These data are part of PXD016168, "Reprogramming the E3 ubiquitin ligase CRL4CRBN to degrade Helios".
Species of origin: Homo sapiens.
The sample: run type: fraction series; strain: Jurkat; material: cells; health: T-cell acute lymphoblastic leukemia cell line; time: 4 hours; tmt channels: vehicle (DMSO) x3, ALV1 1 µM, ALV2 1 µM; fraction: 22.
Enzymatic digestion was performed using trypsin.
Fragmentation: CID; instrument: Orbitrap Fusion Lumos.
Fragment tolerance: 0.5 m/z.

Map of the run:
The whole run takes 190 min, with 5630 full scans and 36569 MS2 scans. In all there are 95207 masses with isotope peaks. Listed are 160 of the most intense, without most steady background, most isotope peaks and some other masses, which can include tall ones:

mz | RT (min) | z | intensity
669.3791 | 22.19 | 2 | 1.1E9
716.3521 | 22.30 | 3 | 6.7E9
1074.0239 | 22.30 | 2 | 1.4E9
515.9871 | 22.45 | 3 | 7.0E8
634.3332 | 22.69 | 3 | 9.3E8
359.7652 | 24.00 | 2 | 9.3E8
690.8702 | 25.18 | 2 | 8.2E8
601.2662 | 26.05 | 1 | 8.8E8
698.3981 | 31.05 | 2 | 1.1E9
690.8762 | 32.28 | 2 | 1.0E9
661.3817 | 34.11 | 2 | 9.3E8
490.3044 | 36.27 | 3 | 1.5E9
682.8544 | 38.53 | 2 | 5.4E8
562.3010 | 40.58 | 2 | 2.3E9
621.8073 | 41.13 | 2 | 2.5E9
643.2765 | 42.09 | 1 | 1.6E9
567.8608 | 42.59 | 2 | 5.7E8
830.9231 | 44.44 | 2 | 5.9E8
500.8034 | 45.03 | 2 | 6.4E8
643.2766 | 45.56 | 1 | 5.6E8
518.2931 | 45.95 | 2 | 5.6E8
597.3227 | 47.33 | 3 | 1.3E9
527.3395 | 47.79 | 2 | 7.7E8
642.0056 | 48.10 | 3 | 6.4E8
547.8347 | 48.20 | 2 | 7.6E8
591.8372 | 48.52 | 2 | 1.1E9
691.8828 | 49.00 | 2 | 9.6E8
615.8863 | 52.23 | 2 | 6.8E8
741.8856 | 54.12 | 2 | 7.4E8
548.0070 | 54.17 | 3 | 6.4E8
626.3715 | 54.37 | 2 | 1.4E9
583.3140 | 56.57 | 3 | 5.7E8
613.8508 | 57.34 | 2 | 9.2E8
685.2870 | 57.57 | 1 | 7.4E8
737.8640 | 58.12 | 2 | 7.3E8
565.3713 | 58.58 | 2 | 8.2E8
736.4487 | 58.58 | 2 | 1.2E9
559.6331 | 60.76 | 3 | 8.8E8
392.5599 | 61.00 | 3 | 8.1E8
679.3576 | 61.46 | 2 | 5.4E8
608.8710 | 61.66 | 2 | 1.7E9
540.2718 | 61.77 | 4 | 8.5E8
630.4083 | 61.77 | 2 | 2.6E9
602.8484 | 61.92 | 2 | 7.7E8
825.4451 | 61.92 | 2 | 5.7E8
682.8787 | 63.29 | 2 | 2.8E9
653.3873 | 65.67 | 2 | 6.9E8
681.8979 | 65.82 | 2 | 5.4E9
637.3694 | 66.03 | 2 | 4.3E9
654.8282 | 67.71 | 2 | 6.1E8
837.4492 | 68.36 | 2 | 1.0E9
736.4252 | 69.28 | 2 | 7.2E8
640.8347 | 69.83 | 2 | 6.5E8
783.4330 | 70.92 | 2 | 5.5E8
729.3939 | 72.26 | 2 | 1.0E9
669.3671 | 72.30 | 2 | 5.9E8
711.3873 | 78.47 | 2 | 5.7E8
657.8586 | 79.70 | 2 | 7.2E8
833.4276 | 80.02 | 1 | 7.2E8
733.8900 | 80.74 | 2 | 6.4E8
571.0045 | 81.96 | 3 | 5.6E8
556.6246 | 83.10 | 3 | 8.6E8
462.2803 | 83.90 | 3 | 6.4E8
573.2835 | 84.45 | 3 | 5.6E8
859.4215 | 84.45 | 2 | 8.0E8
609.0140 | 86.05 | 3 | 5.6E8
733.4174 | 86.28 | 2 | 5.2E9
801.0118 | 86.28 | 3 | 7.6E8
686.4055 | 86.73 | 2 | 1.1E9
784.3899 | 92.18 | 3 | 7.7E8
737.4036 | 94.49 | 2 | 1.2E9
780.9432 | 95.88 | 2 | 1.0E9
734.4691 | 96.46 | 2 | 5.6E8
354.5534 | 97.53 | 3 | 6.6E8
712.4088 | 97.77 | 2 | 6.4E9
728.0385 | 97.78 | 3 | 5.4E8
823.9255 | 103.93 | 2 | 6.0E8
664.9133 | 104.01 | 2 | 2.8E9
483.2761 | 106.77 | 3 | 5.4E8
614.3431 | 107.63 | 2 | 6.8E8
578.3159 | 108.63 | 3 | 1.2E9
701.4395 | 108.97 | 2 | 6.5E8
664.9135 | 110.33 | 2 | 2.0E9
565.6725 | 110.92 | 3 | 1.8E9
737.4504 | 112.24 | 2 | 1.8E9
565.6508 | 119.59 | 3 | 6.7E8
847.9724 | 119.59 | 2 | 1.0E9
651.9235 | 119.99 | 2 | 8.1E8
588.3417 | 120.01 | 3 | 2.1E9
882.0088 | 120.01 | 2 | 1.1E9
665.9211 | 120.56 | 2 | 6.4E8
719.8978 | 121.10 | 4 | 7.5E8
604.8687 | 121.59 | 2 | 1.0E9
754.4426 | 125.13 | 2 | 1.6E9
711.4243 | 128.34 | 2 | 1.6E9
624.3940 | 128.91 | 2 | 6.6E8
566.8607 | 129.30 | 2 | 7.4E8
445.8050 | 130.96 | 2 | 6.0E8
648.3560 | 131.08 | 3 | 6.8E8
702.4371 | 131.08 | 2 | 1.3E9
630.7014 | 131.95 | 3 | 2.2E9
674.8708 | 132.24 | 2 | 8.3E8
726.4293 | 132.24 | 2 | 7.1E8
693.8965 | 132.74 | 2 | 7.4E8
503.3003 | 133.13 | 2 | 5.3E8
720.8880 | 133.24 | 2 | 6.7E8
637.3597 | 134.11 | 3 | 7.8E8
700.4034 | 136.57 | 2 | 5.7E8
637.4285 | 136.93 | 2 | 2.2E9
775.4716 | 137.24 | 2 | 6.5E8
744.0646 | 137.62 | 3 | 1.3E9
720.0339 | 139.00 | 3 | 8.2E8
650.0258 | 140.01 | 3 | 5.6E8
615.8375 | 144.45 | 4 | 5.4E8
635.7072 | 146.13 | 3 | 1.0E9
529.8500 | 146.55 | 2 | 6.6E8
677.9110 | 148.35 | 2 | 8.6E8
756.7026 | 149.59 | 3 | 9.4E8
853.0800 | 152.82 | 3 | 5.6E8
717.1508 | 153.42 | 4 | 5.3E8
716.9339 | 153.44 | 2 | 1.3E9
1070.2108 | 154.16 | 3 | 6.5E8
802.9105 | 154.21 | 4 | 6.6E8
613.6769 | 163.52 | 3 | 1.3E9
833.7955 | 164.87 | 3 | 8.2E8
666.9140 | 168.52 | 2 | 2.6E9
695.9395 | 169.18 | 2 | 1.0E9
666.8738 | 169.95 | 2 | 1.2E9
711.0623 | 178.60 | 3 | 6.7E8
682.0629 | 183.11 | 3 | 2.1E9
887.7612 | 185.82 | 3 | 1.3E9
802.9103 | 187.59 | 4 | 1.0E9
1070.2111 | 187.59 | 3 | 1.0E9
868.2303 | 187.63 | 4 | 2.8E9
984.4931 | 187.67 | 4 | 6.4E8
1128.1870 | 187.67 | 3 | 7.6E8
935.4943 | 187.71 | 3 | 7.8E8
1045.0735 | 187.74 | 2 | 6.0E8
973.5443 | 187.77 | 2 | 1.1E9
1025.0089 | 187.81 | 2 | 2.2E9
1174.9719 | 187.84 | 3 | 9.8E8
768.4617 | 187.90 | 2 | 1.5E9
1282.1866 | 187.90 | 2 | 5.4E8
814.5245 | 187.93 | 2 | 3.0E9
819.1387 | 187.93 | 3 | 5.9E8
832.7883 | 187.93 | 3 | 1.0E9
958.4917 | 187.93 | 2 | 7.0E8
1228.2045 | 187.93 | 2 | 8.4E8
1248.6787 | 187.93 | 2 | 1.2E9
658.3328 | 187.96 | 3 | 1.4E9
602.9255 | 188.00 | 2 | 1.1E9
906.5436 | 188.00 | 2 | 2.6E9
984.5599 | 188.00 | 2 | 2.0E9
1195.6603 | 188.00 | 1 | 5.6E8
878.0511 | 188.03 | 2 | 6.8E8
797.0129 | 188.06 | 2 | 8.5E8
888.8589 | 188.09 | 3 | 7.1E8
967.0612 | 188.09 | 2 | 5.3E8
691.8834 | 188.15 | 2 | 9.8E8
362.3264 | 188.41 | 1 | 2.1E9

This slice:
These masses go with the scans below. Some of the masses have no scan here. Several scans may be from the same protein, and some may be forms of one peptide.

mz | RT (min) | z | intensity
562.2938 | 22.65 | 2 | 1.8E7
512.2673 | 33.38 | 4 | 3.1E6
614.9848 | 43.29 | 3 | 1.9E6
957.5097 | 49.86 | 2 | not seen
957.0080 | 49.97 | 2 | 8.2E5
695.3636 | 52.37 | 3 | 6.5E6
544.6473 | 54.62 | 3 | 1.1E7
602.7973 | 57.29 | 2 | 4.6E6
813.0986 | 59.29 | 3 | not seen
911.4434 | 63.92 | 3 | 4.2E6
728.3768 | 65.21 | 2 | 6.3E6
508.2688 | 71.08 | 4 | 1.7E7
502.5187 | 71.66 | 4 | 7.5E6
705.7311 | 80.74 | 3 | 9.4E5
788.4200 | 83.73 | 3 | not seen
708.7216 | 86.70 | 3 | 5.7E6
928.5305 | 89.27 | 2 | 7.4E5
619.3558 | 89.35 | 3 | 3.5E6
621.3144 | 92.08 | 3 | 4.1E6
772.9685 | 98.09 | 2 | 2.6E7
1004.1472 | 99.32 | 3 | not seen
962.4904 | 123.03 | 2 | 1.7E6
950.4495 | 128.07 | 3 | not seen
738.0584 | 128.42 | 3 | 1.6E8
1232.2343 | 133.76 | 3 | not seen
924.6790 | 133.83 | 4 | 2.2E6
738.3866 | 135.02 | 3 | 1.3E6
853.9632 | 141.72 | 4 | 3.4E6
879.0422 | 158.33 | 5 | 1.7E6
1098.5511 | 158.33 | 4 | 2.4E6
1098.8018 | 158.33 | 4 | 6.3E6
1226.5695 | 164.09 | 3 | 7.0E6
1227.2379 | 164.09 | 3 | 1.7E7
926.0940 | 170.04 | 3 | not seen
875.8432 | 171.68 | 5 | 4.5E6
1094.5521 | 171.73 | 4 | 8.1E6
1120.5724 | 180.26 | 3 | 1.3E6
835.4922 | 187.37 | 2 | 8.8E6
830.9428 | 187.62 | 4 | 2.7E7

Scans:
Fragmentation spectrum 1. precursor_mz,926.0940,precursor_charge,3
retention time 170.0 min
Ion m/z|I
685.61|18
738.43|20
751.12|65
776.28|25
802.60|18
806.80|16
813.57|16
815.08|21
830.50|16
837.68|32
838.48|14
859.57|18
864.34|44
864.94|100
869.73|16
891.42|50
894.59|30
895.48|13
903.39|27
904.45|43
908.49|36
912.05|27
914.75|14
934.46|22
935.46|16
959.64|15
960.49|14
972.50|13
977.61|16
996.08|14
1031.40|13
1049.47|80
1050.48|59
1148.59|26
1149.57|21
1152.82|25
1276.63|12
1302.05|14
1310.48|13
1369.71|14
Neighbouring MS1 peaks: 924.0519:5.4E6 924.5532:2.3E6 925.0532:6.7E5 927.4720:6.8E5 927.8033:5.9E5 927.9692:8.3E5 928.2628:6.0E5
Fragment matches: {"y6": 738.43, "y8": 934.46, "y9": 1049.47, "y10": 1148.59, "y11": 1276.63, "b6": 830.50, "b7": 977.61, "b10": 1369.71, "b11^2+": 751.12, "b12^2+": 815.08, "b13^2+": 864.34, "b7-18": 959.64, "y8 M+1": 935.46, "y9 M+1": 1050.48, "y10 M+1": 1149.57}
Top candidate: (tmt)-AGEELTFDYNMQVDPVDMESTR
Match confidence: 0.90
Competing matches: none in contention
From: Histone-lysine N-methyltransferase SUV39H1 (SUV39H1, O43463)

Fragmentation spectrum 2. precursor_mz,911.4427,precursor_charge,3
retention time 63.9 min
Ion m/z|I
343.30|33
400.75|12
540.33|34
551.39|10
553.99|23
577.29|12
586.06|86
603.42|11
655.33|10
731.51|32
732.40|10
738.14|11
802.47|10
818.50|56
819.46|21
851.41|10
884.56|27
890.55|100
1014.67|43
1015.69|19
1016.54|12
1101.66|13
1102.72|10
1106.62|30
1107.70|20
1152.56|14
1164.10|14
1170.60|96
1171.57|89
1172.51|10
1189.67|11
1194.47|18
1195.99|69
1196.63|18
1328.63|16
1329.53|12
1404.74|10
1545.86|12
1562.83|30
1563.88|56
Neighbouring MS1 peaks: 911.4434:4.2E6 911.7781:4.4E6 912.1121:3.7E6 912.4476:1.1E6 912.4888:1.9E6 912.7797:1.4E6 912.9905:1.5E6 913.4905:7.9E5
Fragment matches: {"y6": 540.33, "y7": 655.33, "y8": 802.47, "y10": 1016.54, "y12": 1170.60, "y12^2+": 586.06, "y14": 1328.63, "y24^2+": 1195.99, "b1": 343.30, "b3": 603.42, "b4": 731.51, "b5": 818.50, "b7": 1014.67, "b8": 1101.66, "b8^2+": 551.39, "b11": 1404.74, "b13": 1562.83, "b21^2+": 1194.47, "y12-18": 1152.56, "b4 M+1": 732.40, "b5 M+1": 819.46, "b7 M+1": 1015.69, "b8 M+1": 1102.72, "y12 M+1": 1171.57, "y14 M+1": 1329.53}
Top candidate: (tmt)-IPYQSPVSSSESAPGTIM(ox)N(deam)GHGGGR
Match confidence: 0.98
Competing matches: none in contention
From: Ubiquitin-associated protein 2 (UBAP2, Q5T6F2)

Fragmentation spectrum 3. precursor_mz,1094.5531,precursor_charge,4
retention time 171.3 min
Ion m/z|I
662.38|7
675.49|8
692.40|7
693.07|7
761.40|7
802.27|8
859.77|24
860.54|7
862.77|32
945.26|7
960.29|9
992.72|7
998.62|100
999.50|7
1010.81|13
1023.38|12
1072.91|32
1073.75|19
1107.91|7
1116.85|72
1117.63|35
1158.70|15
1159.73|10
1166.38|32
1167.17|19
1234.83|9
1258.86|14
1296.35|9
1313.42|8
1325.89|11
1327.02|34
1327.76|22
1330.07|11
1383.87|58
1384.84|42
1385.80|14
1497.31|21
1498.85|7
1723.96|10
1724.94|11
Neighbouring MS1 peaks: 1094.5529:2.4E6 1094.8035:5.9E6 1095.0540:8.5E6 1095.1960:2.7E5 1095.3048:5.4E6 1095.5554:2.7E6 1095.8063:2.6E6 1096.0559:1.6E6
Fragment matches: {"y3": 675.49, "y8": 1158.70, "y10": 1383.87, "y10^2+": 692.40, "y11": 1498.85, "y13": 1723.96, "y13^2+": 862.77, "y16^2+": 1023.38, "y17^2+": 1072.91, "y22^2+": 1330.07, "b4": 662.38, "b12^2+": 802.27, "b13^2+": 859.77, "b15^2+": 945.26, "b16^2+": 1010.81, "b18^2+": 1116.85, "b19^2+": 1166.38, "b22^2+": 1327.02, "b25^3+": 998.62, "b33^3+": 1296.35, "y8 M+1": 1159.73, "y10 M+1": 1384.84, "y13 M+1": 1724.94}
Top candidate: (tmt)-ATPYNYPVPVRDDGNMPDVPSHPQDPQGPSLEWLK(tmt)
Match confidence: 0.90
Competing matches: none in contention
From: NADH dehydrogenase [ubiquinone] 1 alpha subcomplex subunit 3 (NDUFA3, O95167)

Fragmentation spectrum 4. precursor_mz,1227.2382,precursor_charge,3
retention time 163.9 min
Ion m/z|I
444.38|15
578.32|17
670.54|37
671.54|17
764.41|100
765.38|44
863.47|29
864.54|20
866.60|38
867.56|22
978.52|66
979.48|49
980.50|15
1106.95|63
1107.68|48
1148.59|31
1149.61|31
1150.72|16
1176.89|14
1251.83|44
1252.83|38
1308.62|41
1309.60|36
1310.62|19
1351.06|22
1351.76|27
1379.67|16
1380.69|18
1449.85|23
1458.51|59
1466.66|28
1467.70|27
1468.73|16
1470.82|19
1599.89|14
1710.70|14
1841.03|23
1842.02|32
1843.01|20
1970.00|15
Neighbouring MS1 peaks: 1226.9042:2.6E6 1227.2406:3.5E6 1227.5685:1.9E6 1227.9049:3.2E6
Fragment matches: {"y4": 578.32, "y6": 764.41, "y7": 863.47, "y8": 978.52, "y10": 1148.59, "y11": 1308.62, "y12": 1379.67, "y13": 1466.66, "b2": 444.38, "b4": 670.54, "b6": 866.60, "b10": 1251.83, "b15": 1841.03, "b18^2+": 1106.95, "b23^2+": 1351.06, "b20-18^2+": 1176.89, "b4 M+1": 671.54, "y6 M+1": 765.38, "y7 M+1": 864.54, "b6 M+1": 867.56, "y8 M+1": 979.48, "b10 M+1": 1252.83, "y11 M+1": 1309.60, "y13 M+1": 1467.70, "b15 M+1": 1842.02}
Top candidate: (tmt)-TLPEPVGTQVSMEEIQNESAC(cam)GLDVGEC(cam)ENR at M+2
Match confidence: 0.45
Competing matches: (tmt)-TLPEPVGTQVSMEEIQN(deam)ESAC(cam)GLDVGEC(cam)ENR at M+1 (0.20); (tmt)-TLPEPVGTQ(deam)VSMEEIQNESAC(cam)GLDVGEC(cam)ENR at M+1 (0.20); (tmt)-TLPEPVGTQVSMEEIQ(deam)NESAC(cam)GLDVGEC(cam)ENR at M+1 (0.05)
The 1 Da shift has two readings: isotope or deamidation.
From: Cip1-interacting zinc finger protein (CIZ1, Q9ULV3)

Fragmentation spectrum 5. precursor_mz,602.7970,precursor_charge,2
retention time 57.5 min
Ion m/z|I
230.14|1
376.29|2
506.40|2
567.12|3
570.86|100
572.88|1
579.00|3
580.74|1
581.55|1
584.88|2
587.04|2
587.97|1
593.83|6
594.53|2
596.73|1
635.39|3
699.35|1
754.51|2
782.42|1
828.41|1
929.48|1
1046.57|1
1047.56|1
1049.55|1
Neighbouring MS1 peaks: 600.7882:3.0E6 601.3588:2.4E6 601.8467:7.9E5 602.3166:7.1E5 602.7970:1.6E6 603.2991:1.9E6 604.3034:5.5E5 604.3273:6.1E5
Fragment matches: {"b2": 506.40, "b3": 635.39, "b4": 782.42, "b5": 929.48, "a4": 754.51, "prec-18^2+": 593.83}
Top candidate: (tmt)-FEEFM(ox)TR
Match confidence: 0.90
Competing matches: none in contention
From: Neurofibromin (NF1, P21359)

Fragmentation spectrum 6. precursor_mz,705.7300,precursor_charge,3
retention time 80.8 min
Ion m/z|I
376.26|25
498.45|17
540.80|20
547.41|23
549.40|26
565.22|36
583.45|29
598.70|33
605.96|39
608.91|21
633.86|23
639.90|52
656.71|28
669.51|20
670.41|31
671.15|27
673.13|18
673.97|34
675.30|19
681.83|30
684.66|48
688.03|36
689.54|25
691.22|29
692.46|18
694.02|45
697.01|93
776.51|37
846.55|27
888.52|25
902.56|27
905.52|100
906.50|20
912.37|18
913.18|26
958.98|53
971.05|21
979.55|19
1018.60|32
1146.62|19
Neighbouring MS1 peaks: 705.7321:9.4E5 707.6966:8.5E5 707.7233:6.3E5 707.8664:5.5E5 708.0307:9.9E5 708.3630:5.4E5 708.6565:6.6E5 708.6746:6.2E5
Fragment matches: {"y4": 547.41, "y5": 675.30, "y6": 776.51, "y7": 905.52, "y8": 1018.60, "y9": 1146.62, "y13^2+": 902.56, "y14^2+": 958.98, "y14^3+": 639.90, "y15^3+": 673.13, "b8^2+": 549.40, "b9^2+": 605.96, "b10^2+": 670.41, "b15^2+": 971.05, "y7-17": 888.52, "y7 M+1": 906.50}
Top candidate: VVLNK(tmt)ADQIETQQLMR
Match confidence: 0.99
Competing matches: none in contention
From: EH domain-containing protein 1 (EHD1, Q9H4M9) (or a close relative)

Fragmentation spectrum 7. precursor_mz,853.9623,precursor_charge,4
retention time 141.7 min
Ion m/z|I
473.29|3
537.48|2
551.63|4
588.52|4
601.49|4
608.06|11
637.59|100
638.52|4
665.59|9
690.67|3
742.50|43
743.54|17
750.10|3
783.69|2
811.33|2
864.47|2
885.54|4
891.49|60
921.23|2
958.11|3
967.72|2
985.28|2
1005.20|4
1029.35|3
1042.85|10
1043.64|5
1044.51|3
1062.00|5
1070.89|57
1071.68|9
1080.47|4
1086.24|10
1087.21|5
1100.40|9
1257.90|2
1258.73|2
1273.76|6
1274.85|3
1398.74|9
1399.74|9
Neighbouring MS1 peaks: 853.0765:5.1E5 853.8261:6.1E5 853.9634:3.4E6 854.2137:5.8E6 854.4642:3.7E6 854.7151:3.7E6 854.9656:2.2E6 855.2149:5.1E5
Fragment matches: {"y6": 742.50, "y8^2+": 608.06, "y9^2+": 665.59, "y14^2+": 958.11, "y16^2+": 1070.89, "b9": 1273.76, "b9^2+": 637.59, "b11^2+": 750.10, "b13^2+": 864.47, "b14^2+": 921.23, "b15^2+": 985.28, "b17^2+": 1100.40, "b19^3+": 891.49, "b16^2+ or b23^3+": 1042.85, "y6 M+1": 743.54, "b9 M+1": 1274.85}
Top candidate: (tmt)-VQYRPVEGDPQTQLQDDK(tmt)DPMLILR
Match confidence: 0.99
Competing matches: none in contention
From: Single Ig IL-1-related receptor (SIGIRR, Q6IA17)

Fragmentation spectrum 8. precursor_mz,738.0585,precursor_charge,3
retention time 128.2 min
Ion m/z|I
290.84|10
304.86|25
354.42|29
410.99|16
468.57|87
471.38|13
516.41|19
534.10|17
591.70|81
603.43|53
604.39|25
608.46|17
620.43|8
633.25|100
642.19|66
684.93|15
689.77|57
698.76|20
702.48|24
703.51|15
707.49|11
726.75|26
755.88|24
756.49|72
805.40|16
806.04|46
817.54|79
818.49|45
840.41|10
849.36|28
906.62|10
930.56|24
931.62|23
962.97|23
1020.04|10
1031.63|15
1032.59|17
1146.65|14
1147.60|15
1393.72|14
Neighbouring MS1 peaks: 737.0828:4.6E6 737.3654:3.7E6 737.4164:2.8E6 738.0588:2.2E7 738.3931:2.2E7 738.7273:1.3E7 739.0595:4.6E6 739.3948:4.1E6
Fragment matches: {"y4": 516.41, "y5": 603.43, "y6": 702.48, "y7": 817.54, "y8": 930.56, "y9": 1031.63, "y10": 1146.65, "b2": 471.38, "b3": 608.46, "b3^2+": 304.86, "b4": 707.49, "b4^2+": 354.42, "b5^2+": 410.99, "b6^2+": 468.57, "b7^2+": 534.10, "b8^2+": 591.70, "b9^2+": 642.19, "b10^2+": 698.76, "b11^2+": 755.88, "b12^2+": 805.40, "b13^2+": 849.36, "b15^2+": 962.97, "y5 M+1": 604.39, "y7 M+1": 818.49}
Top candidate: (tmt)-QIHVIDMDTIDVSNLNR
Match confidence: 0.99
Competing matches: none in contention
From: NEDD8-activating enzyme E1 catalytic subunit (UBA3, Q8TBC4)

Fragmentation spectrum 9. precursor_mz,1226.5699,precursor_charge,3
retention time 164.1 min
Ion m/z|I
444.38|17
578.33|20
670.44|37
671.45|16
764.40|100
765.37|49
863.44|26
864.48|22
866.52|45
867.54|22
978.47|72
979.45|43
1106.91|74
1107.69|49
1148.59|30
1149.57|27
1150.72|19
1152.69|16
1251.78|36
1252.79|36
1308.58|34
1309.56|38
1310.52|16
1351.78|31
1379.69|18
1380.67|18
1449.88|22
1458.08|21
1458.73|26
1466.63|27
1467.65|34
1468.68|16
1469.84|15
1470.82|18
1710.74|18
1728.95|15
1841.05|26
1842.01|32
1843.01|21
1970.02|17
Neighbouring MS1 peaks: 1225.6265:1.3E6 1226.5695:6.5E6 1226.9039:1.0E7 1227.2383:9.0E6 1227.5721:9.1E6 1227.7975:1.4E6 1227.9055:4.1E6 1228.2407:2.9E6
Fragment matches: {"y4": 578.33, "y6": 764.40, "y7": 863.44, "y8": 978.47, "y10": 1148.59, "y11": 1308.58, "y12": 1379.69, "y13": 1466.63, "b2": 444.38, "b4": 670.44, "b6": 866.52, "b9": 1152.69, "b10": 1251.78, "b15": 1841.05, "b18^2+": 1106.91, "b25^2+": 1458.08, "b4 M+1": 671.45, "y6 M+1": 765.37, "b6 M+1": 867.54, "y8 M+1": 979.45, "y10 M+1": 1149.57, "y12 M+1": 1380.67, "b15 M+1": 1842.01}
Top candidate: (tmt)-TLPEPVGTQVSMEEIQNESAC(cam)GLDVGEC(cam)ENR
Match confidence: 0.99
Competing matches: none in contention
From: Cip1-interacting zinc finger protein (CIZ1, Q9ULV3)

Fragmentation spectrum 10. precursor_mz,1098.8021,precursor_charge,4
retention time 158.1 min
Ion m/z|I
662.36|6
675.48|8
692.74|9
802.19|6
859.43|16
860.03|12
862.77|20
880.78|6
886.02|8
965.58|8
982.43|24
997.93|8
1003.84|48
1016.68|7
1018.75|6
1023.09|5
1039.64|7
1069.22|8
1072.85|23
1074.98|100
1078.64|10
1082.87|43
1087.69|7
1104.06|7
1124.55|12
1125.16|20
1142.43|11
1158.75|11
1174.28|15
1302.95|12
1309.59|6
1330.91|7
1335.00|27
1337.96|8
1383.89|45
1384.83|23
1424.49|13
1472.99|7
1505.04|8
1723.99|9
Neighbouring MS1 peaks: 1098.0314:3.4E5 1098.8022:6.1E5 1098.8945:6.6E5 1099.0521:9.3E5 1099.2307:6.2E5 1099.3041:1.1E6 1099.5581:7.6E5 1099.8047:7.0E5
Fragment matches: {"y3": 675.48, "y8": 1158.75, "y10": 1383.89, "y10^2+": 692.74, "y13": 1723.99, "y13^2+": 862.77, "y16^2+": 1023.09, "y17^2+": 1072.85, "y21^2+": 1309.59, "y22^2+": 1337.96, "y33^3+": 1330.91, "b4": 662.36, "b12^2+": 802.19, "b13^2+": 859.43, "b18^2+": 1124.55, "b19^2+": 1174.28, "b22^2+": 1335.00, "b25^2+": 1505.04, "b25^3+": 1003.84, "b27^3+": 1078.64, "b24^3+ or y15-18^2+": 965.58, "y10 M+1": 1384.83}
Top candidate: (tmt)-ATPYNYPVPVRDDGNM(ox)PDVPSHPQDPQGPSLEWLK(tmt) at M+1
Match confidence: 0.85
Competing matches: none in contention
From: NADH dehydrogenase [ubiquinone] 1 alpha subcomplex subunit 3 (NDUFA3, O95167)

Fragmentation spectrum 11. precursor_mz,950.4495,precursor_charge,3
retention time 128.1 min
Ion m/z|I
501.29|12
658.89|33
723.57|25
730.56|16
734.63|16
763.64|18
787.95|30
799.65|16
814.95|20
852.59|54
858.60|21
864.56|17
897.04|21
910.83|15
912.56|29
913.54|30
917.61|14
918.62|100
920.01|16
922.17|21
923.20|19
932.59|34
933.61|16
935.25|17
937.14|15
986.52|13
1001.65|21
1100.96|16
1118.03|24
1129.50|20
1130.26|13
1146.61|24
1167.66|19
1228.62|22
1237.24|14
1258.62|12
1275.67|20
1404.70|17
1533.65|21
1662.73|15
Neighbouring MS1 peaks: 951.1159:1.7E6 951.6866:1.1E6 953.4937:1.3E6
Fragment matches: {"y6": 730.56, "y7": 858.60, "y8": 986.52, "y9": 1146.61, "y10": 1275.67, "y11": 1404.70, "y12": 1533.65, "y13": 1662.73, "b5": 864.56, "b6": 1001.65, "b6^2+": 501.29, "b8^2+": 658.89, "b9^2+": 723.57, "b10^2+": 787.95, "b11^2+": 852.59, "b12^2+": 932.59, "b15^2+": 1118.03, "b16^2+": 1167.66, "y10-17": 1258.62, "y19-18^2+": 1237.24}
Top candidate: (tmt)-EYLQTHWEEEEC(cam)QQDVS(fo)LLR
Match confidence: 0.85
Competing matches: none in contention
From: Enolase-phosphatase E1 (ENOPH1, Q9UHY7)

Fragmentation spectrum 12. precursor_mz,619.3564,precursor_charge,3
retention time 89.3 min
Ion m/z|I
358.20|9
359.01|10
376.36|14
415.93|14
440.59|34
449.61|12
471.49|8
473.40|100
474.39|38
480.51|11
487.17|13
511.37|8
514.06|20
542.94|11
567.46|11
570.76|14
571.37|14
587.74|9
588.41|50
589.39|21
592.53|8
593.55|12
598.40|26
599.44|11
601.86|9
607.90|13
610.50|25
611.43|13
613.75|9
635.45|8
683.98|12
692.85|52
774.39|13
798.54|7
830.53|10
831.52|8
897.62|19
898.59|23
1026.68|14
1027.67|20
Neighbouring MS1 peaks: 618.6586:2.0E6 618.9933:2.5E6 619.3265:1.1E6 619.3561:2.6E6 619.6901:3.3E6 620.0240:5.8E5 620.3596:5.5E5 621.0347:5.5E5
Fragment matches: {"y1": 376.36, "y2": 473.40, "y3": 588.41, "y4^2+": 359.01, "y6": 830.53, "y6^2+": 415.93, "y7^2+": 480.51, "b3": 511.37, "b4": 610.50, "b6": 798.54, "b7": 897.62, "b7^2+": 449.61, "b8": 1026.68, "b8^2+": 514.06, "b12^2+": 692.85, "y7-18^2+": 471.49, "b4-18": 592.53, "b7-18^2+": 440.59, "prec-18^3+": 613.75, "y2 M+1": 474.39, "y3 M+1": 589.39, "b4 M+1": 611.43}
Top candidate: (tmt)-PALVSTVEGGQDPK(tmt)
Match confidence: 0.99
Competing matches: none in contention
From: Protein RRP5 homolog (PDCD11, Q14690)

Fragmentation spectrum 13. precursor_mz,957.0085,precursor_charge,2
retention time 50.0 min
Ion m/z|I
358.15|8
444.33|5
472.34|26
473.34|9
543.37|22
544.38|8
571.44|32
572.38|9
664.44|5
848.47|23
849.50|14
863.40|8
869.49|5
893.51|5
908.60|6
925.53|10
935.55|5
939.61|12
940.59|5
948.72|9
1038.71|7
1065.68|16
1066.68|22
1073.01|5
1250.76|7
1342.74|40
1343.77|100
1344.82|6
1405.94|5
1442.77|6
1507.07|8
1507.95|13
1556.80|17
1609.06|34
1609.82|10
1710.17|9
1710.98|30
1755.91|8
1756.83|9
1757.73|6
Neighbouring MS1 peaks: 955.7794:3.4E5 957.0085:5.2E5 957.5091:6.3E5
Fragment matches: {"y5": 664.44, "y7": 848.47, "y13": 1342.74, "b1": 358.15, "b2": 472.34, "b3": 571.44, "b7": 869.49, "b9": 1065.68, "a2": 444.33, "a3": 543.37, "a15": 1710.98, "b2 M+1": 473.34, "b3 M+1": 572.38, "y7 M+1": 849.50}
Top candidate: (tmt)-QNVPSGGPVPSPQTYR
Match confidence: 0.90
Competing matches: none in contention
From: Protein PRRC2B (PRRC2B, Q5JSZ5)

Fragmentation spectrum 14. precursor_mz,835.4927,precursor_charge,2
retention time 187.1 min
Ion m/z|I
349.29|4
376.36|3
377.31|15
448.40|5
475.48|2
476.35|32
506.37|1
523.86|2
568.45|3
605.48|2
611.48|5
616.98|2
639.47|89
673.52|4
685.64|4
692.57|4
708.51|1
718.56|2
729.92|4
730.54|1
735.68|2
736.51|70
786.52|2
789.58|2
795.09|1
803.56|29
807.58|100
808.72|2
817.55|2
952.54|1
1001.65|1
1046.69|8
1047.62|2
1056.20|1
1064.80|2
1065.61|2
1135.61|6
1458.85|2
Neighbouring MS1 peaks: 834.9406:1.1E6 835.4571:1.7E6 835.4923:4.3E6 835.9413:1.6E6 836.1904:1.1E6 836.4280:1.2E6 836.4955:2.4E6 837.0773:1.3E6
Fragment matches: {"y1": 376.36, "y9^2+": 639.47, "b5": 789.58, "a8": 1135.61}
Top candidate: (tmt)-YLVLANM(ox)LMK(tmt)
Match confidence: 0.65
Competing matches: (tmt)-YLVLANMLM(ox)K(tmt) (0.35)
The site of the modification is ambiguous.
From: COP9 signalosome complex subunit 2 (COPS2, P61201)

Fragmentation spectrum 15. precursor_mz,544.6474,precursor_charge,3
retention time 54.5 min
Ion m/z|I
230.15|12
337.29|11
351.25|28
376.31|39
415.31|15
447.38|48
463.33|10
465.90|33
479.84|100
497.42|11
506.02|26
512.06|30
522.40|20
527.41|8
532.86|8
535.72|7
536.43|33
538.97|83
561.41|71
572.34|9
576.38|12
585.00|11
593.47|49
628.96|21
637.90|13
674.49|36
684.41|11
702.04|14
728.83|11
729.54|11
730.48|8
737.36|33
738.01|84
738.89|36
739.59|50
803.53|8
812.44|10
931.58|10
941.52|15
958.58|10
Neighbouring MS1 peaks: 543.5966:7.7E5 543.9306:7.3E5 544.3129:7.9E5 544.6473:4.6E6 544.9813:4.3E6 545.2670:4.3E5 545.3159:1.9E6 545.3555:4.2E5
Fragment matches: {"y1": 376.31, "y2": 447.38, "y3": 561.41, "y4": 674.49, "y5": 803.53, "y6": 931.58, "b2": 572.34, "b3^2+": 351.25, "b4^2+": 415.31, "b5": 958.58, "b5^2+": 479.84, "b6^2+": 536.43, "b7^2+": 593.47, "b8^2+": 628.96, "b3-17": 684.41, "b6-18^2+": 527.41, "prec-18^3+": 538.97}
Top candidate: (tmt)-RWEQELNAK(tmt)
Match confidence: 0.99
Competing matches: none in contention
From: Histone-lysine N-methyltransferase SUV39H1 (SUV39H1, O43463)

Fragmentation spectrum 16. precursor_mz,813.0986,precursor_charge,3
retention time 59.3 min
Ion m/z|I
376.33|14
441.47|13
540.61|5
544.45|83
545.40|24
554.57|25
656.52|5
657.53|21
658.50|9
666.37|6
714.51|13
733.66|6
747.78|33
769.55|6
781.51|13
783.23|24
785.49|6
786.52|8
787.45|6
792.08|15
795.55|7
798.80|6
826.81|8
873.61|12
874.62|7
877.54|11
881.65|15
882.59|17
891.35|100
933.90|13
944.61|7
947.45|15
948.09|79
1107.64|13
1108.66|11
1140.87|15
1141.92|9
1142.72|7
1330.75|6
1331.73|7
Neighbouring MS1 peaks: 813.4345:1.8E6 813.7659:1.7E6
Fragment matches: {"y1": 376.33, "y3": 544.45, "y4": 657.53, "y5": 786.52, "y6": 873.61, "y7": 944.61, "y10": 1330.75, "b6": 881.65, "b6^2+": 441.47, "b8": 1107.64, "b8^2+": 554.57, "b11^2+": 747.78, "b12^2+": 783.23, "b13^2+": 826.81, "b14^2+": 891.35, "b15^2+": 947.45, "y5-17": 769.55, "y3 M+1": 545.40, "y4 M+1": 658.50, "y6 M+1": 874.62}
Top candidate: (tmt)-RTPAPEPEPC(cam)EASELPAK(tmt)
Match confidence: 0.90
Competing matches: none in contention
From: Cip1-interacting zinc finger protein (CIZ1, Q9ULV3)

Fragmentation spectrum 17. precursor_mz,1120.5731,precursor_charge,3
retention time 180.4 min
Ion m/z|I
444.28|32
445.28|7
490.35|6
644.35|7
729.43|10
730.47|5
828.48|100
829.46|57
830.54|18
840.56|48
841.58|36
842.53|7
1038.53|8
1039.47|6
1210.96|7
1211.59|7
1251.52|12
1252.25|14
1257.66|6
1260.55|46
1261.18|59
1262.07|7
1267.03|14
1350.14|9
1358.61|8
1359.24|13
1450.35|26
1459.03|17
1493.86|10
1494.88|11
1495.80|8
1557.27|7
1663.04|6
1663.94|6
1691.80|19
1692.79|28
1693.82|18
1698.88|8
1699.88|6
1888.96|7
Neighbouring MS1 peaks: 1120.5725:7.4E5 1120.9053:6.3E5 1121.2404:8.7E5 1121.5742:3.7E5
Fragment matches: {"y4": 444.28, "y6": 644.35, "y8": 840.56, "y14": 1493.86, "b2": 490.35, "b5": 729.43, "b6": 828.48, "b22^2+": 1210.96, "b23^2+": 1260.55, "b25^2+": 1358.61, "y4 M+1": 445.28, "b5 M+1": 730.47, "b6 M+1": 829.46, "y14 M+1": 1494.88}
Top candidate: (tmt)-MEPAAVPPQAMNSGSPAPQSNQVPVSLPVTQ at M+1
Match confidence: 0.30
Competing matches: (tmt)-MEPAAVPPQAMN(deam)SGSPAPQSNQVPVSLPVTQ (0.15); (tmt)-MEPAAVPPQAMNSGSPAPQSN(deam)QVPVSLPVTQ (0.05)
The 1 Da shift has two readings: isotope or deamidation.
From: Mediator of RNA polymerase II transcription subunit 23 (MED23, Q9ULK4), if the peptide is right

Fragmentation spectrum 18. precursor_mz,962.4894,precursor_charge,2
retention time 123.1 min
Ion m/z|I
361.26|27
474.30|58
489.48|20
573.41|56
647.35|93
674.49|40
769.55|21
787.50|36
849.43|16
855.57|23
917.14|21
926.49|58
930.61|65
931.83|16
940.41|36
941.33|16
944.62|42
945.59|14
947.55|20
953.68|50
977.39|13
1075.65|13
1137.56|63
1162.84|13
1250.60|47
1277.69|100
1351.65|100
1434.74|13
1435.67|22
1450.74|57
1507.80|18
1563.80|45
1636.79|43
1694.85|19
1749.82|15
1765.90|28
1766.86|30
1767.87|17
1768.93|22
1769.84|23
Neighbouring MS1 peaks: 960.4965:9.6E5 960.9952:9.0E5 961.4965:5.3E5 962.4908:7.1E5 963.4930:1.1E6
Fragment matches: {"y5": 647.35, "y7": 849.43, "y8": 977.39, "y8^2+": 489.48, "y9": 1137.56, "y10": 1250.60, "y11": 1351.65, "y12": 1450.74, "y13": 1563.80, "b1": 361.26, "b2": 474.30, "b3": 573.41, "b4": 674.49, "b5": 787.50, "b6": 947.55, "b7": 1075.65, "b8": 1162.84, "b9": 1277.69, "b11": 1507.80, "b12": 1636.79, "b13": 1749.82, "b5-18": 769.55, "prec-18^2+": 953.68}
Top candidate: (tmt)-MLVTLC(cam)QSDTEEIR
Match confidence: 0.99
Competing matches: none in contention
From: Rho family-interacting cell polarization regulator 2 (RIPOR2, Q9Y4F9)

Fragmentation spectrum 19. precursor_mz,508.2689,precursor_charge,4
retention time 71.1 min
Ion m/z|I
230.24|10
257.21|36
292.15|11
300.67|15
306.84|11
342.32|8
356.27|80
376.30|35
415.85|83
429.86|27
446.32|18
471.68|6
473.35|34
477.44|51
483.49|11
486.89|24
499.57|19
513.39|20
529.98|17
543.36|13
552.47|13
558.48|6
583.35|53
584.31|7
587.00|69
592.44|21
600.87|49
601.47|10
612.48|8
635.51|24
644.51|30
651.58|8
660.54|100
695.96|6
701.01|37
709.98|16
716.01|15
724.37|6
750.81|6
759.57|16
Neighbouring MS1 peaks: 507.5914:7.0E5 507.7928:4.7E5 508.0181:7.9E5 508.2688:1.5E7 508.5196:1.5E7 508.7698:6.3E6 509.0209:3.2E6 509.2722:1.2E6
Fragment matches: {"y1": 376.30, "y2": 513.39, "y2^2+": 257.21, "y3": 612.48, "y3^2+": 306.84, "y5^2+": 415.85, "y6^2+": 473.35, "y7^2+": 529.98, "y8^2+": 587.00, "y9^2+": 660.54, "y10^2+": 724.37, "y10^3+": 483.49, "b2": 446.32, "b3": 583.35, "b3^2+": 292.15, "b4^2+": 356.27, "b5^2+": 429.86, "b6^2+": 486.89, "b7^2+": 543.36, "b8^2+": 600.87, "b9^2+": 644.51, "b10^2+": 709.98, "b11^2+": 759.57, "b12^3+": 552.47, "y9-18^2+": 651.58, "b9-18^2+": 635.51, "b10-18^2+": 701.01, "b3 M+1": 584.31}
Top candidate: (tmt)-SEHQFNIDSMVHK(tmt)
Match confidence: 0.99
Competing matches: none in contention
From: Protein arginine N-methyltransferase 3 (PRMT3, O60678)

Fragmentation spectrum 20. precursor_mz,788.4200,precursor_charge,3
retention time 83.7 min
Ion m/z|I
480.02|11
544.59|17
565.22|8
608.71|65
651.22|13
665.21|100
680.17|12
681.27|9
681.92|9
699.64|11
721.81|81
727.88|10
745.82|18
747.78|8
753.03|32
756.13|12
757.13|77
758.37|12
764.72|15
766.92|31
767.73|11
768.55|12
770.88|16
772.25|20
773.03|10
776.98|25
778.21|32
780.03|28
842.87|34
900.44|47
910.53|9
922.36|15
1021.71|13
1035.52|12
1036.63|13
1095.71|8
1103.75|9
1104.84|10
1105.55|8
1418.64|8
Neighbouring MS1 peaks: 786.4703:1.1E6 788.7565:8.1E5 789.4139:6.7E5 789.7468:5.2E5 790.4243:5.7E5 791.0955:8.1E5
Fragment matches: no ion series assigned
Top candidate: unknown

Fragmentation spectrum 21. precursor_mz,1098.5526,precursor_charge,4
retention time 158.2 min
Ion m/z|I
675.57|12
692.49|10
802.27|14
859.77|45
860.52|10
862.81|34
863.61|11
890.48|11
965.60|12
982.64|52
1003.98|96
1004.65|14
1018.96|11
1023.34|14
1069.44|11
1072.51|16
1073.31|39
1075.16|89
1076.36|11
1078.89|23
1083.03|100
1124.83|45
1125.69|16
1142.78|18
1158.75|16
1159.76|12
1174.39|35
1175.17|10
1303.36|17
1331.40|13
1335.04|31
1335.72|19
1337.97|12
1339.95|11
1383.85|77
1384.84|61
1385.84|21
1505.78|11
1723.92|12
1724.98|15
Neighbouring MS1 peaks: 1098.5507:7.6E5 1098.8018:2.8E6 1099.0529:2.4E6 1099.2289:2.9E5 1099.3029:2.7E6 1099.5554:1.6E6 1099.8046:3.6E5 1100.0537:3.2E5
Against scan 3, the neutral mass is about 16.00 Da heavier. The peaks in common include scan 3's y3, y8, y10, y10^2+, y13, y13^2+, y16^2+ and y17^2+. Shifted by that mass, divided by the ion's charge: scan 3's b16^2+ to 1018.96, b18^2+ to 1124.83, b19^2+ to 1174.39, b22^2+ to 1335.04, y22^2+ to 1337.97.
Fragment matches: {"y3": 675.57, "y6": 1004.65, "y8": 1158.75, "y10": 1383.85, "y10^2+": 692.49, "y13": 1723.92, "y13^2+": 862.81, "y16^2+": 1023.34, "y17^2+": 1072.51, "y22^2+": 1337.97, "b12^2+": 802.27, "b13^2+": 859.77, "b16^2+": 1018.96, "b18^2+": 1124.83, "b19^2+": 1174.39, "b22^2+": 1335.04, "b22^3+": 890.48, "b27^3+": 1078.89, "y8 M+1": 1159.76, "y10 M+1": 1384.84, "y13 M+1": 1724.98}
Top candidate: (tmt)-ATPYNYPVPVRDDGNM(ox)PDVPSHPQDPQGPSLEWLK(tmt)
Match confidence: 0.90
Competing matches: none in contention
From: NADH dehydrogenase [ubiquinone] 1 alpha subcomplex subunit 3 (NDUFA3, O95167)

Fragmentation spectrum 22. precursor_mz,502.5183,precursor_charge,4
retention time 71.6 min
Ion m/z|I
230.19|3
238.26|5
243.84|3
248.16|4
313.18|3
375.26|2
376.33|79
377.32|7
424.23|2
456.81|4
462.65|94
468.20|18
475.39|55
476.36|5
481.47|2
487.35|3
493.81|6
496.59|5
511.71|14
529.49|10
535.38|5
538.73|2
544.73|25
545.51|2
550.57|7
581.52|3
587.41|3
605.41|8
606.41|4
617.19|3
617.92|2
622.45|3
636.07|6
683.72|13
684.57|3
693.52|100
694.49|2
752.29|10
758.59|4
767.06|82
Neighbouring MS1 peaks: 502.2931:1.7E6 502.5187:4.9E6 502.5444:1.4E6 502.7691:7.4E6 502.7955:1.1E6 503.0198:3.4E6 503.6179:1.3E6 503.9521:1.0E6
Fragment matches: {"y1": 376.33, "y2": 475.39, "y3": 622.45, "b9^2+": 693.52, "b9^3+": 462.65, "b10^2+": 767.06, "b10^3+": 511.71, "y3-17": 605.41, "y1 M+1": 377.32, "y2 M+1": 476.36, "y3-17 M+1": 606.41}
Top candidate: (tmt)-EEHMRPFNDFVK(tmt)
Match confidence: 0.98
Competing matches: none in contention
From: Neurofibromin (NF1, P21359)

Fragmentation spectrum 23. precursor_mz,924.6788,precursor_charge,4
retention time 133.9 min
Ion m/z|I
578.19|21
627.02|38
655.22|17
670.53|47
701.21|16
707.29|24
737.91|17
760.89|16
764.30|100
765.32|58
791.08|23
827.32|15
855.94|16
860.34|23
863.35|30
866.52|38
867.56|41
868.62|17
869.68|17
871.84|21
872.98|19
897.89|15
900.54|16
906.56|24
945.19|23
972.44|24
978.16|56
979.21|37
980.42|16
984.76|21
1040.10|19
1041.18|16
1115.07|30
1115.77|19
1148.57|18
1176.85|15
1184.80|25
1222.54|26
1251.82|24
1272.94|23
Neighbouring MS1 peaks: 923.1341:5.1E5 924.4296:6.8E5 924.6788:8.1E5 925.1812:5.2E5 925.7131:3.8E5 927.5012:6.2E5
Fragment matches: {"y4": 578.19, "y5": 707.29, "y6": 764.30, "y7": 863.35, "y10": 1148.57, "b4": 670.53, "b6": 866.52, "b10": 1251.82, "b20-18^2+": 1184.80, "y6 M+1": 765.32}
Top candidate: (tmt)-TLPEPVGTQVSM(ox)EEIQNESAC(cam)GLDVGEC(cam)ENR at M+2
Match confidence: 0.80
Competing matches: (tmt)-TLPEPVGTQVSM(ox)EEIQN(deam)ESAC(cam)GLDVGEC(cam)ENR at M+1 (0.05)
The 1 Da shift has two readings: isotope or deamidation.
From: Cip1-interacting zinc finger protein (CIZ1, Q9ULV3)

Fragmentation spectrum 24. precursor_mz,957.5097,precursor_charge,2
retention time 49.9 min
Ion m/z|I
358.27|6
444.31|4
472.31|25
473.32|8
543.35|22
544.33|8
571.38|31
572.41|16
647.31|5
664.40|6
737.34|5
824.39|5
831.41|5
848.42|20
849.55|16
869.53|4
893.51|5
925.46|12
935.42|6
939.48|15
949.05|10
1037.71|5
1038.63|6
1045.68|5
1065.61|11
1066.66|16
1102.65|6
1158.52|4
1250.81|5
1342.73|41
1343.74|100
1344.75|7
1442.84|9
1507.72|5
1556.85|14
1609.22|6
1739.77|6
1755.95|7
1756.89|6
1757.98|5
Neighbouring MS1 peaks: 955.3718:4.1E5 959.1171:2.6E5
Fragment matches: {"y5": 664.40, "y7": 848.42, "y11": 1158.52, "y13": 1342.73, "b1": 358.27, "b2": 472.31, "b3": 571.38, "b7": 869.53, "b9": 1065.61, "y5-17": 647.31, "y7-17": 831.41, "b5-18": 737.34, "a2": 444.31, "a3": 543.35, "a9": 1037.71, "b2 M+1": 473.32}
Top candidate: (tmt)-QNVPSGGPVPSPQTYR at M+1
Match confidence: 0.90
Competing matches: none in contention
From: Protein PRRC2B (PRRC2B, Q5JSZ5)

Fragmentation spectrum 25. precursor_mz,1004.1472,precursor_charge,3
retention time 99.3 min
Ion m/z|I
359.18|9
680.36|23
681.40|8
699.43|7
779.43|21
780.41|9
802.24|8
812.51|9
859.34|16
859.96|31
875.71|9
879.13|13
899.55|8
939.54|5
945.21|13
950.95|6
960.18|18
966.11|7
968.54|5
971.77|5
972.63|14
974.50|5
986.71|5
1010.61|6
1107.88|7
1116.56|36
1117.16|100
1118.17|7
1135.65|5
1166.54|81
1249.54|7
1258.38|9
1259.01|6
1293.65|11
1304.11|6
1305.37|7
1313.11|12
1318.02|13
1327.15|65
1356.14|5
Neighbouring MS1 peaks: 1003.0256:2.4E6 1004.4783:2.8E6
Relative to scan 3, the neutral mass is about 1364.76 Da lighter. Shared peaks include that scan's b12^2+, b13^2+, b15^2+, b16^2+, b18^2+ and b19^2+. Moved by the same mass: that scan's y13 to 359.18 (y3 here).
Fragment matches: {"y3": 359.18, "y6": 680.36, "y7": 779.43, "y12": 1293.65, "y23^2+": 1305.37, "b6": 939.54, "b8": 1135.65, "b12^2+": 802.24, "b13^2+": 859.34, "b15^2+": 945.21, "b16^2+": 1010.61, "b18^2+": 1116.56, "b19^2+": 1166.54, "b21^2+": 1258.38, "b24^3+": 960.18, "y9-17": 974.50, "b14-18^2+ or b22-18^3+": 879.13, "y6 M+1": 681.40, "y7 M+1": 780.41}
Top candidate: (tmt)-ATPYNYPVPVRDDGNMPDVPSHPQD
Match confidence: 0.99
Competing matches: none in contention
From: NADH dehydrogenase [ubiquinone] 1 alpha subcomplex subunit 3 (NDUFA3, O95167)

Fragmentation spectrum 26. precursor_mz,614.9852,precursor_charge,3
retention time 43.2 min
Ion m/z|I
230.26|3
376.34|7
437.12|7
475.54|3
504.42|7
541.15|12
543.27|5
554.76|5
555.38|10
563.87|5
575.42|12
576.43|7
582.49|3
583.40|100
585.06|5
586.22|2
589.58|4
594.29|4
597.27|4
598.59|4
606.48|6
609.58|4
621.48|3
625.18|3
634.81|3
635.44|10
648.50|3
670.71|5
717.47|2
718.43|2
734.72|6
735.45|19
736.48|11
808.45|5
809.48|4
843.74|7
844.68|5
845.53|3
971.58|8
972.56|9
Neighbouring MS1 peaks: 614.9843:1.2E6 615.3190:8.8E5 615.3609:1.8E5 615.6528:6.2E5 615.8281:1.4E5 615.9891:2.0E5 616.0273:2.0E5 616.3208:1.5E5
Fragment matches: {"y1": 376.34, "y2": 504.42, "y3": 575.42, "y4": 735.45, "b4": 648.50, "b5": 808.45, "b6": 971.58, "b7^2+": 554.76, "b8^2+": 634.81, "y4-18": 717.47, "y4-17": 718.43, "y4 M+1": 736.48}
Top candidate: (tmt)-ALAYC(cam)YHC(cam)AQK(tmt)
Match confidence: 0.99
Competing matches: none in contention
From: Zinc finger CCHC domain-containing protein 7 (ZCCHC7, Q8N3Z6)

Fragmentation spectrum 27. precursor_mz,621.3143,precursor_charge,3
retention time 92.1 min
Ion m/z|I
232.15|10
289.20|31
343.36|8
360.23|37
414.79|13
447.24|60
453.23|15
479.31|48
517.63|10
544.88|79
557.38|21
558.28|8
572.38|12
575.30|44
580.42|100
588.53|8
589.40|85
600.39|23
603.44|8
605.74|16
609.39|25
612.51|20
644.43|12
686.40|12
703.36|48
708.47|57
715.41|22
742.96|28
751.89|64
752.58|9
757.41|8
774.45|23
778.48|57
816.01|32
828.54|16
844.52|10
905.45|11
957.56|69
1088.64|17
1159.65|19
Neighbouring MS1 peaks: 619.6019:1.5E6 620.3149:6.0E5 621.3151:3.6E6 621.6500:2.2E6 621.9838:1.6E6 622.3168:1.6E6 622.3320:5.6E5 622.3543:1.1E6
Fragment matches: {"y2": 232.15, "y3": 289.20, "y4": 360.23, "y5": 447.24, "y6": 575.30, "y7": 703.36, "y8": 774.45, "y9": 905.45, "y9^2+": 453.23, "y10^2+": 517.63, "b4": 715.41, "b5": 828.54, "b5^2+": 414.79, "b6": 957.56, "b6^2+": 479.31, "b7": 1088.64, "b7^2+": 544.88, "b8": 1159.65, "b8^2+": 580.42, "b9^2+": 644.43, "b10^2+": 708.47, "b11^2+": 751.89, "b13^2+": 816.01, "b14^2+": 844.52, "y6-18": 557.38, "y7-17": 686.40, "y8-17": 757.41, "b11-18^2+": 742.96, "b12-18^2+": 778.48, "b1 or y7-18^2+": 343.36}
Top candidate: (tmt)-LENELEMAQQSAGGR
Match confidence: 0.99
Competing matches: none in contention
From: Centrosomal protein of 290 kDa (CEP290, O15078)

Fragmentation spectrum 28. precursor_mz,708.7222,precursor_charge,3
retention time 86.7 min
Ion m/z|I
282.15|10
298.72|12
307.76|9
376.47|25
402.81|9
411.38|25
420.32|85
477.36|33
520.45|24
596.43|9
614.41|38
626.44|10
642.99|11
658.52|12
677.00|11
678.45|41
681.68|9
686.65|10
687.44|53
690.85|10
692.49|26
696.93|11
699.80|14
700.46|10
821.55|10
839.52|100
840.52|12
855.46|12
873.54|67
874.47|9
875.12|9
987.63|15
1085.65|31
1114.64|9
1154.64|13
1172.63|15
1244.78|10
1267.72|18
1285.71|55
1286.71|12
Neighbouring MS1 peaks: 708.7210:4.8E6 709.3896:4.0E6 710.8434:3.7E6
Fragment matches: {"y1": 376.47, "y2": 477.36, "y3": 614.41, "y3^2+": 307.76, "y5": 839.52, "y5^2+": 420.32, "y7^2+": 520.45, "y8": 1154.64, "y9^2+": 626.44, "y10^2+": 690.85, "b3": 658.52, "b5": 873.54, "b7": 1085.65, "b8": 1172.63, "b9": 1285.71, "b13^2+": 875.12, "y3-18": 596.43, "y5-18": 821.55, "b9-18": 1267.72, "y5 M+1": 840.52, "b5 M+1": 874.47, "b9 M+1": 1286.71}
Top candidate: (tmt)-WELSQPDSIPQHTK(tmt)
Match confidence: 0.99
Competing matches: none in contention
From: Neurofibromin (NF1, P21359)

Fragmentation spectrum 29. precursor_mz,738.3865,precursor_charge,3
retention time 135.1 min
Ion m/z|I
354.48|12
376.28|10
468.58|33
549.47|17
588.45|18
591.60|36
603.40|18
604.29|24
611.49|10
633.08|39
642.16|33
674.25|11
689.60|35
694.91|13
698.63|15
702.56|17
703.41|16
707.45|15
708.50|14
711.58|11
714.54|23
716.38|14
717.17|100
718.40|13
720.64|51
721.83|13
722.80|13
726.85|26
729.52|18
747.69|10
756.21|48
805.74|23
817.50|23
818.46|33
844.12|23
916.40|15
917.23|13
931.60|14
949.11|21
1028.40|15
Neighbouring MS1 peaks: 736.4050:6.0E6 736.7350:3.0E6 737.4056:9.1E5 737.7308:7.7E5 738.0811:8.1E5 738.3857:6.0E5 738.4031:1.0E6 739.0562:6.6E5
Fragment matches: {"y5": 604.29, "y7": 818.46, "y8": 931.60, "b4": 707.45, "b4^2+": 354.48, "b6^2+": 468.58, "b8^2+": 591.60, "b9^2+": 642.16, "b10^2+": 698.63, "b11^2+": 756.21, "b12^2+": 805.74, "b9-18^2+": 633.08, "b10-18^2+ or b4-18": 689.60}
Top candidate: (tmt)-QIHVIDMDTIDVSNLN(deam)R
Match confidence: 0.30
Competing matches: (tmt)-QIHVIDMDTIDVSN(deam)LNR (0.25); (tmt)-Q(deam)IHVIDMDTIDVSNLNR (0.15)
The site of the modification is ambiguous.
From: NEDD8-activating enzyme E1 catalytic subunit (UBA3, Q8TBC4), if the peptide is right

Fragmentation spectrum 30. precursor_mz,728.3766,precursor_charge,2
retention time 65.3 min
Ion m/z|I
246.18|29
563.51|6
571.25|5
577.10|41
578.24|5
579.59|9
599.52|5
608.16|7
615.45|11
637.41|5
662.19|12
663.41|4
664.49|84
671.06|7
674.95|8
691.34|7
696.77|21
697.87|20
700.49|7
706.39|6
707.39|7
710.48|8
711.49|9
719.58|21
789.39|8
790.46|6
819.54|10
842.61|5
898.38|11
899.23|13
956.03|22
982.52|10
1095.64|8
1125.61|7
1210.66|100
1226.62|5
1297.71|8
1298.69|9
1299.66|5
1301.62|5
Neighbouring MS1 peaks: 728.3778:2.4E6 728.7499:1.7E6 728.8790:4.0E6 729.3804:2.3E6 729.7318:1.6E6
Fragment matches: {"y2": 246.18, "y5": 637.41, "y9": 1125.61, "y9^2+": 563.51, "b4": 691.34, "b5": 819.54, "b6": 982.52, "b7": 1095.64, "b8": 1210.66, "prec-18^2+": 719.58}
Top candidate: (tmt)-TSC(cam)LQYLDAR
Match confidence: 0.99
Competing matches: none in contention
From: Protein phosphatase 1 regulatory subunit 37 (PPP1R37, O75864)

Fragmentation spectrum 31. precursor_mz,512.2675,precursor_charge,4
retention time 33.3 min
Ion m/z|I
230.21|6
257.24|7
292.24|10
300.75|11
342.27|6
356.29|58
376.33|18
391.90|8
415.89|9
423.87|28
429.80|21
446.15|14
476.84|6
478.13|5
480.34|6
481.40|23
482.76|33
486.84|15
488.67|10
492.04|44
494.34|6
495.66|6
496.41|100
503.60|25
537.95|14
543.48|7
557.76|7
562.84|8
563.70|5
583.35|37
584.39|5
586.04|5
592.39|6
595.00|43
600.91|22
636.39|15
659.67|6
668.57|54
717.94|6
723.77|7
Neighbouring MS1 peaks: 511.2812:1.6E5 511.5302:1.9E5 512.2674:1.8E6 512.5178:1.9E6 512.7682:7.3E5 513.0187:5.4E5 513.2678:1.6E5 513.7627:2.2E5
Relative to scan 19, this peptide measures about 15.99 Da heavier. The peaks in common include scan 19's b3^2+, b4^2+, b5^2+, b6^2+, b7^2+, b8^2+, y1 and y2^2+. Shifted by that mass, divided by the ion's charge: that scan's b10^2+ to 717.94, y5^2+ to 423.87, y6^2+ to 481.40, y7^2+ to 537.95, y8^2+ to 595.00.
Fragment matches: {"y1": 376.33, "y2^2+": 257.24, "y5^2+": 423.87, "y6^2+": 481.40, "y7^2+": 537.95, "y8^2+": 595.00, "y9^2+": 668.57, "y10^3+": 488.67, "b3": 583.35, "b3^2+": 292.24, "b4^2+": 356.29, "b5^2+": 429.80, "b6^2+": 486.84, "b7^2+": 543.48, "b8^2+": 600.91, "b10^2+": 717.94, "b2 or y9^3+": 446.15, "b3 M+1": 584.39}
Top candidate: (tmt)-SEHQFNIDSM(ox)VHK(tmt)
Match confidence: 0.99
Competing matches: none in contention
From: Protein arginine N-methyltransferase 3 (PRMT3, O60678)

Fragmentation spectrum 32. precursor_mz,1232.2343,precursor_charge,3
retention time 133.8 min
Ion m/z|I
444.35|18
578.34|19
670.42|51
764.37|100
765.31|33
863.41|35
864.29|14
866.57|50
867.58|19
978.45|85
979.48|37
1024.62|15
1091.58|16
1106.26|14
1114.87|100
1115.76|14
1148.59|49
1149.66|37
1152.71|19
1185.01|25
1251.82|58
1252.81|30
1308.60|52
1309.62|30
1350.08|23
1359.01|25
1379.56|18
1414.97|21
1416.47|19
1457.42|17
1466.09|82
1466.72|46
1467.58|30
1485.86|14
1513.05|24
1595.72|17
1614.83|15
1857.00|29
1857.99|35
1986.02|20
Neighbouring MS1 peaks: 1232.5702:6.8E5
Fragment matches: {"y4": 578.34, "y6": 764.37, "y7": 863.41, "y8": 978.45, "y9": 1091.58, "y10": 1148.59, "y11": 1308.60, "y12": 1379.56, "y13": 1466.72, "y14": 1595.72, "y25^2+": 1414.97, "y27^2+": 1513.05, "b2": 444.35, "b4": 670.42, "b6": 866.57, "b8": 1024.62, "b9": 1152.71, "b10": 1251.82, "b12": 1485.86, "b13": 1614.83, "b15": 1857.00, "b18^2+": 1114.87, "b23^2+": 1359.01, "b24^2+": 1416.47, "b25^2+": 1466.09, "y6 M+1": 765.31, "y7 M+1": 864.29, "b6 M+1": 867.58, "y8 M+1": 979.48, "y10 M+1": 1149.66, "b10 M+1": 1252.81, "y11 M+1": 1309.62, "y13 M+1": 1467.58, "b15 M+1": 1857.99}
Top candidate: (tmt)-TLPEPVGTQVSM(ox)EEIQNESAC(cam)GLDVGEC(cam)ENR at M+1
Match confidence: 0.60
Competing matches: (tmt)-TLPEPVGTQVSM(ox)EEIQN(deam)ESAC(cam)GLDVGEC(cam)ENR (0.25); (tmt)-TLPEPVGTQVSM(ox)EEIQ(deam)NESAC(cam)GLDVGEC(cam)ENR (0.15)
The 1 Da shift has two readings: isotope or deamidation.
From: Cip1-interacting zinc finger protein (CIZ1, Q9ULV3)

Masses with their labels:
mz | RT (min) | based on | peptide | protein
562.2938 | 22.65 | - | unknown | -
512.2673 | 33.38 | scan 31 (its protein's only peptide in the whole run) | (tmt)-SEHQFNIDSM(ox)VHK(tmt) | PRMT3 (rests on one peptide)
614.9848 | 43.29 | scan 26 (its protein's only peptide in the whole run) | (tmt)-ALAYC(cam)YHC(cam)AQK(tmt) | ZCCHC7 (rests on one peptide)
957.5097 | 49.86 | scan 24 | (tmt)-QNVPSGGPVPSPQTYR at M+1 | PRRC2B
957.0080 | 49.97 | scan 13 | (tmt)-QNVPSGGPVPSPQTYR | PRRC2B
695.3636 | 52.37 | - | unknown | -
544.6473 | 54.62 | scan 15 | (tmt)-RWEQELNAK(tmt) | SUV39H1
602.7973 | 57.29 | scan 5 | (tmt)-FEEFM(ox)TR | NF1
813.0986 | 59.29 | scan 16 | (tmt)-RTPAPEPEPC(cam)EASELPAK(tmt) | CIZ1
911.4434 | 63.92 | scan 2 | (tmt)-IPYQSPVSSSESAPGTIM(ox)N(deam)GHGGGR | UBAP2
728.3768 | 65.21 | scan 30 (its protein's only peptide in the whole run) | (tmt)-TSC(cam)LQYLDAR | PPP1R37 (rests on one peptide)
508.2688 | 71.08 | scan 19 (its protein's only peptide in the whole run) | (tmt)-SEHQFNIDSMVHK(tmt) | PRMT3 (rests on one peptide)
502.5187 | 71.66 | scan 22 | (tmt)-EEHMRPFNDFVK(tmt) | NF1
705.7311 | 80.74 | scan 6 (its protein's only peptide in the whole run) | VVLNK(tmt)ADQIETQQLMR | EHD1 (or a close relative) (rests on one peptide)
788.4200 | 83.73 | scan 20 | unknown | -
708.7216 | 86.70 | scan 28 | (tmt)-WELSQPDSIPQHTK(tmt) | NF1
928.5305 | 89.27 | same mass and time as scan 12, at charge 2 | (tmt)-PALVSTVEGGQDPK(tmt) | PDCD11
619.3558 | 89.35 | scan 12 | (tmt)-PALVSTVEGGQDPK(tmt) | PDCD11
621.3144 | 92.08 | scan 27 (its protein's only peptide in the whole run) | (tmt)-LENELEMAQQSAGGR | CEP290 (rests on one peptide)
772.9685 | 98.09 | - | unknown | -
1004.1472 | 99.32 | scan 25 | (tmt)-ATPYNYPVPVRDDGNMPDVPSHPQD | NDUFA3
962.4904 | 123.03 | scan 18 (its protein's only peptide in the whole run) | (tmt)-MLVTLC(cam)QSDTEEIR | RIPOR2 (rests on one peptide)
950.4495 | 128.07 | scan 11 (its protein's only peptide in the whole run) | (tmt)-EYLQTHWEEEEC(cam)QQDVS(fo)LLR | ENOPH1 (rests on one peptide)
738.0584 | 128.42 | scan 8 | (tmt)-QIHVIDMDTIDVSNLNR | UBA3
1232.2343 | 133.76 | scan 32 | (tmt)-TLPEPVGTQVSM(ox)EEIQNESAC(cam)GLDVGEC(cam)ENR at M+1 (uncertain) | CIZ1
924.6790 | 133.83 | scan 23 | (tmt)-TLPEPVGTQVSM(ox)EEIQNESAC(cam)GLDVGEC(cam)ENR at M+2 (uncertain) | CIZ1
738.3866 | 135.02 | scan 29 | (tmt)-QIHVIDMDTIDVSNLN(deam)R (only a guess) | UBA3, if the peptide is right
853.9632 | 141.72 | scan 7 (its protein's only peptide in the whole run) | (tmt)-VQYRPVEGDPQTQLQDDK(tmt)DPMLILR | SIGIRR (rests on one peptide)
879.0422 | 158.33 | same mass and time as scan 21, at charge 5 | (tmt)-ATPYNYPVPVRDDGNM(ox)PDVPSHPQDPQGPSLEWLK(tmt) | NDUFA3
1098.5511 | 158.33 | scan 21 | (tmt)-ATPYNYPVPVRDDGNM(ox)PDVPSHPQDPQGPSLEWLK(tmt) | NDUFA3
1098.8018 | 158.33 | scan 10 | (tmt)-ATPYNYPVPVRDDGNM(ox)PDVPSHPQDPQGPSLEWLK(tmt) at M+1 | NDUFA3
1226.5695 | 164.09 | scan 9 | (tmt)-TLPEPVGTQVSMEEIQNESAC(cam)GLDVGEC(cam)ENR | CIZ1
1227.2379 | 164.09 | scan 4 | (tmt)-TLPEPVGTQVSMEEIQNESAC(cam)GLDVGEC(cam)ENR at M+2 (uncertain) | CIZ1
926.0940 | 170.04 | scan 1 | (tmt)-AGEELTFDYNMQVDPVDMESTR | SUV39H1
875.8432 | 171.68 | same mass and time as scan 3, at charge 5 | (tmt)-ATPYNYPVPVRDDGNMPDVPSHPQDPQGPSLEWLK(tmt) | NDUFA3
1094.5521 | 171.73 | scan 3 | (tmt)-ATPYNYPVPVRDDGNMPDVPSHPQDPQGPSLEWLK(tmt) | NDUFA3
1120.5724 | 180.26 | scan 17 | (tmt)-MEPAAVPPQAMNSGSPAPQSNQVPVSLPVTQ at M+1 (only a guess) | MED23, if the peptide is right
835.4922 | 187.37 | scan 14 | (tmt)-YLVLANM(ox)LMK(tmt) (site uncertain) | COPS2
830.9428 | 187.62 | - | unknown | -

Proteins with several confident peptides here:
- Scans 1 and 15: 2 peptides of Histone-lysine N-methyltransferase SUV39H1 (SUV39H1, O43463). These scans cover residues 130-138 and 357-378 of its 412 residues.
- Scans 3, 10, 21 and 25: 2 peptides of NADH dehydrogenase [ubiquinone] 1 alpha subcomplex subunit 3 (NDUFA3, O95167). These scans cover residues 48-82 of its 84 residues.
- Scans 4, 9, 16, 23 and 32: 2 peptides of Cip1-interacting zinc finger protein (CIZ1, Q9ULV3). These scans cover residues 243-260 and 504-534 of its 898 residues.
- Scans 5, 22 and 28: 3 peptides of Neurofibromin (NF1, P21359). These scans cover residues 1458-1469, 1569-1575 and 1831-1844 of its 2839 residues.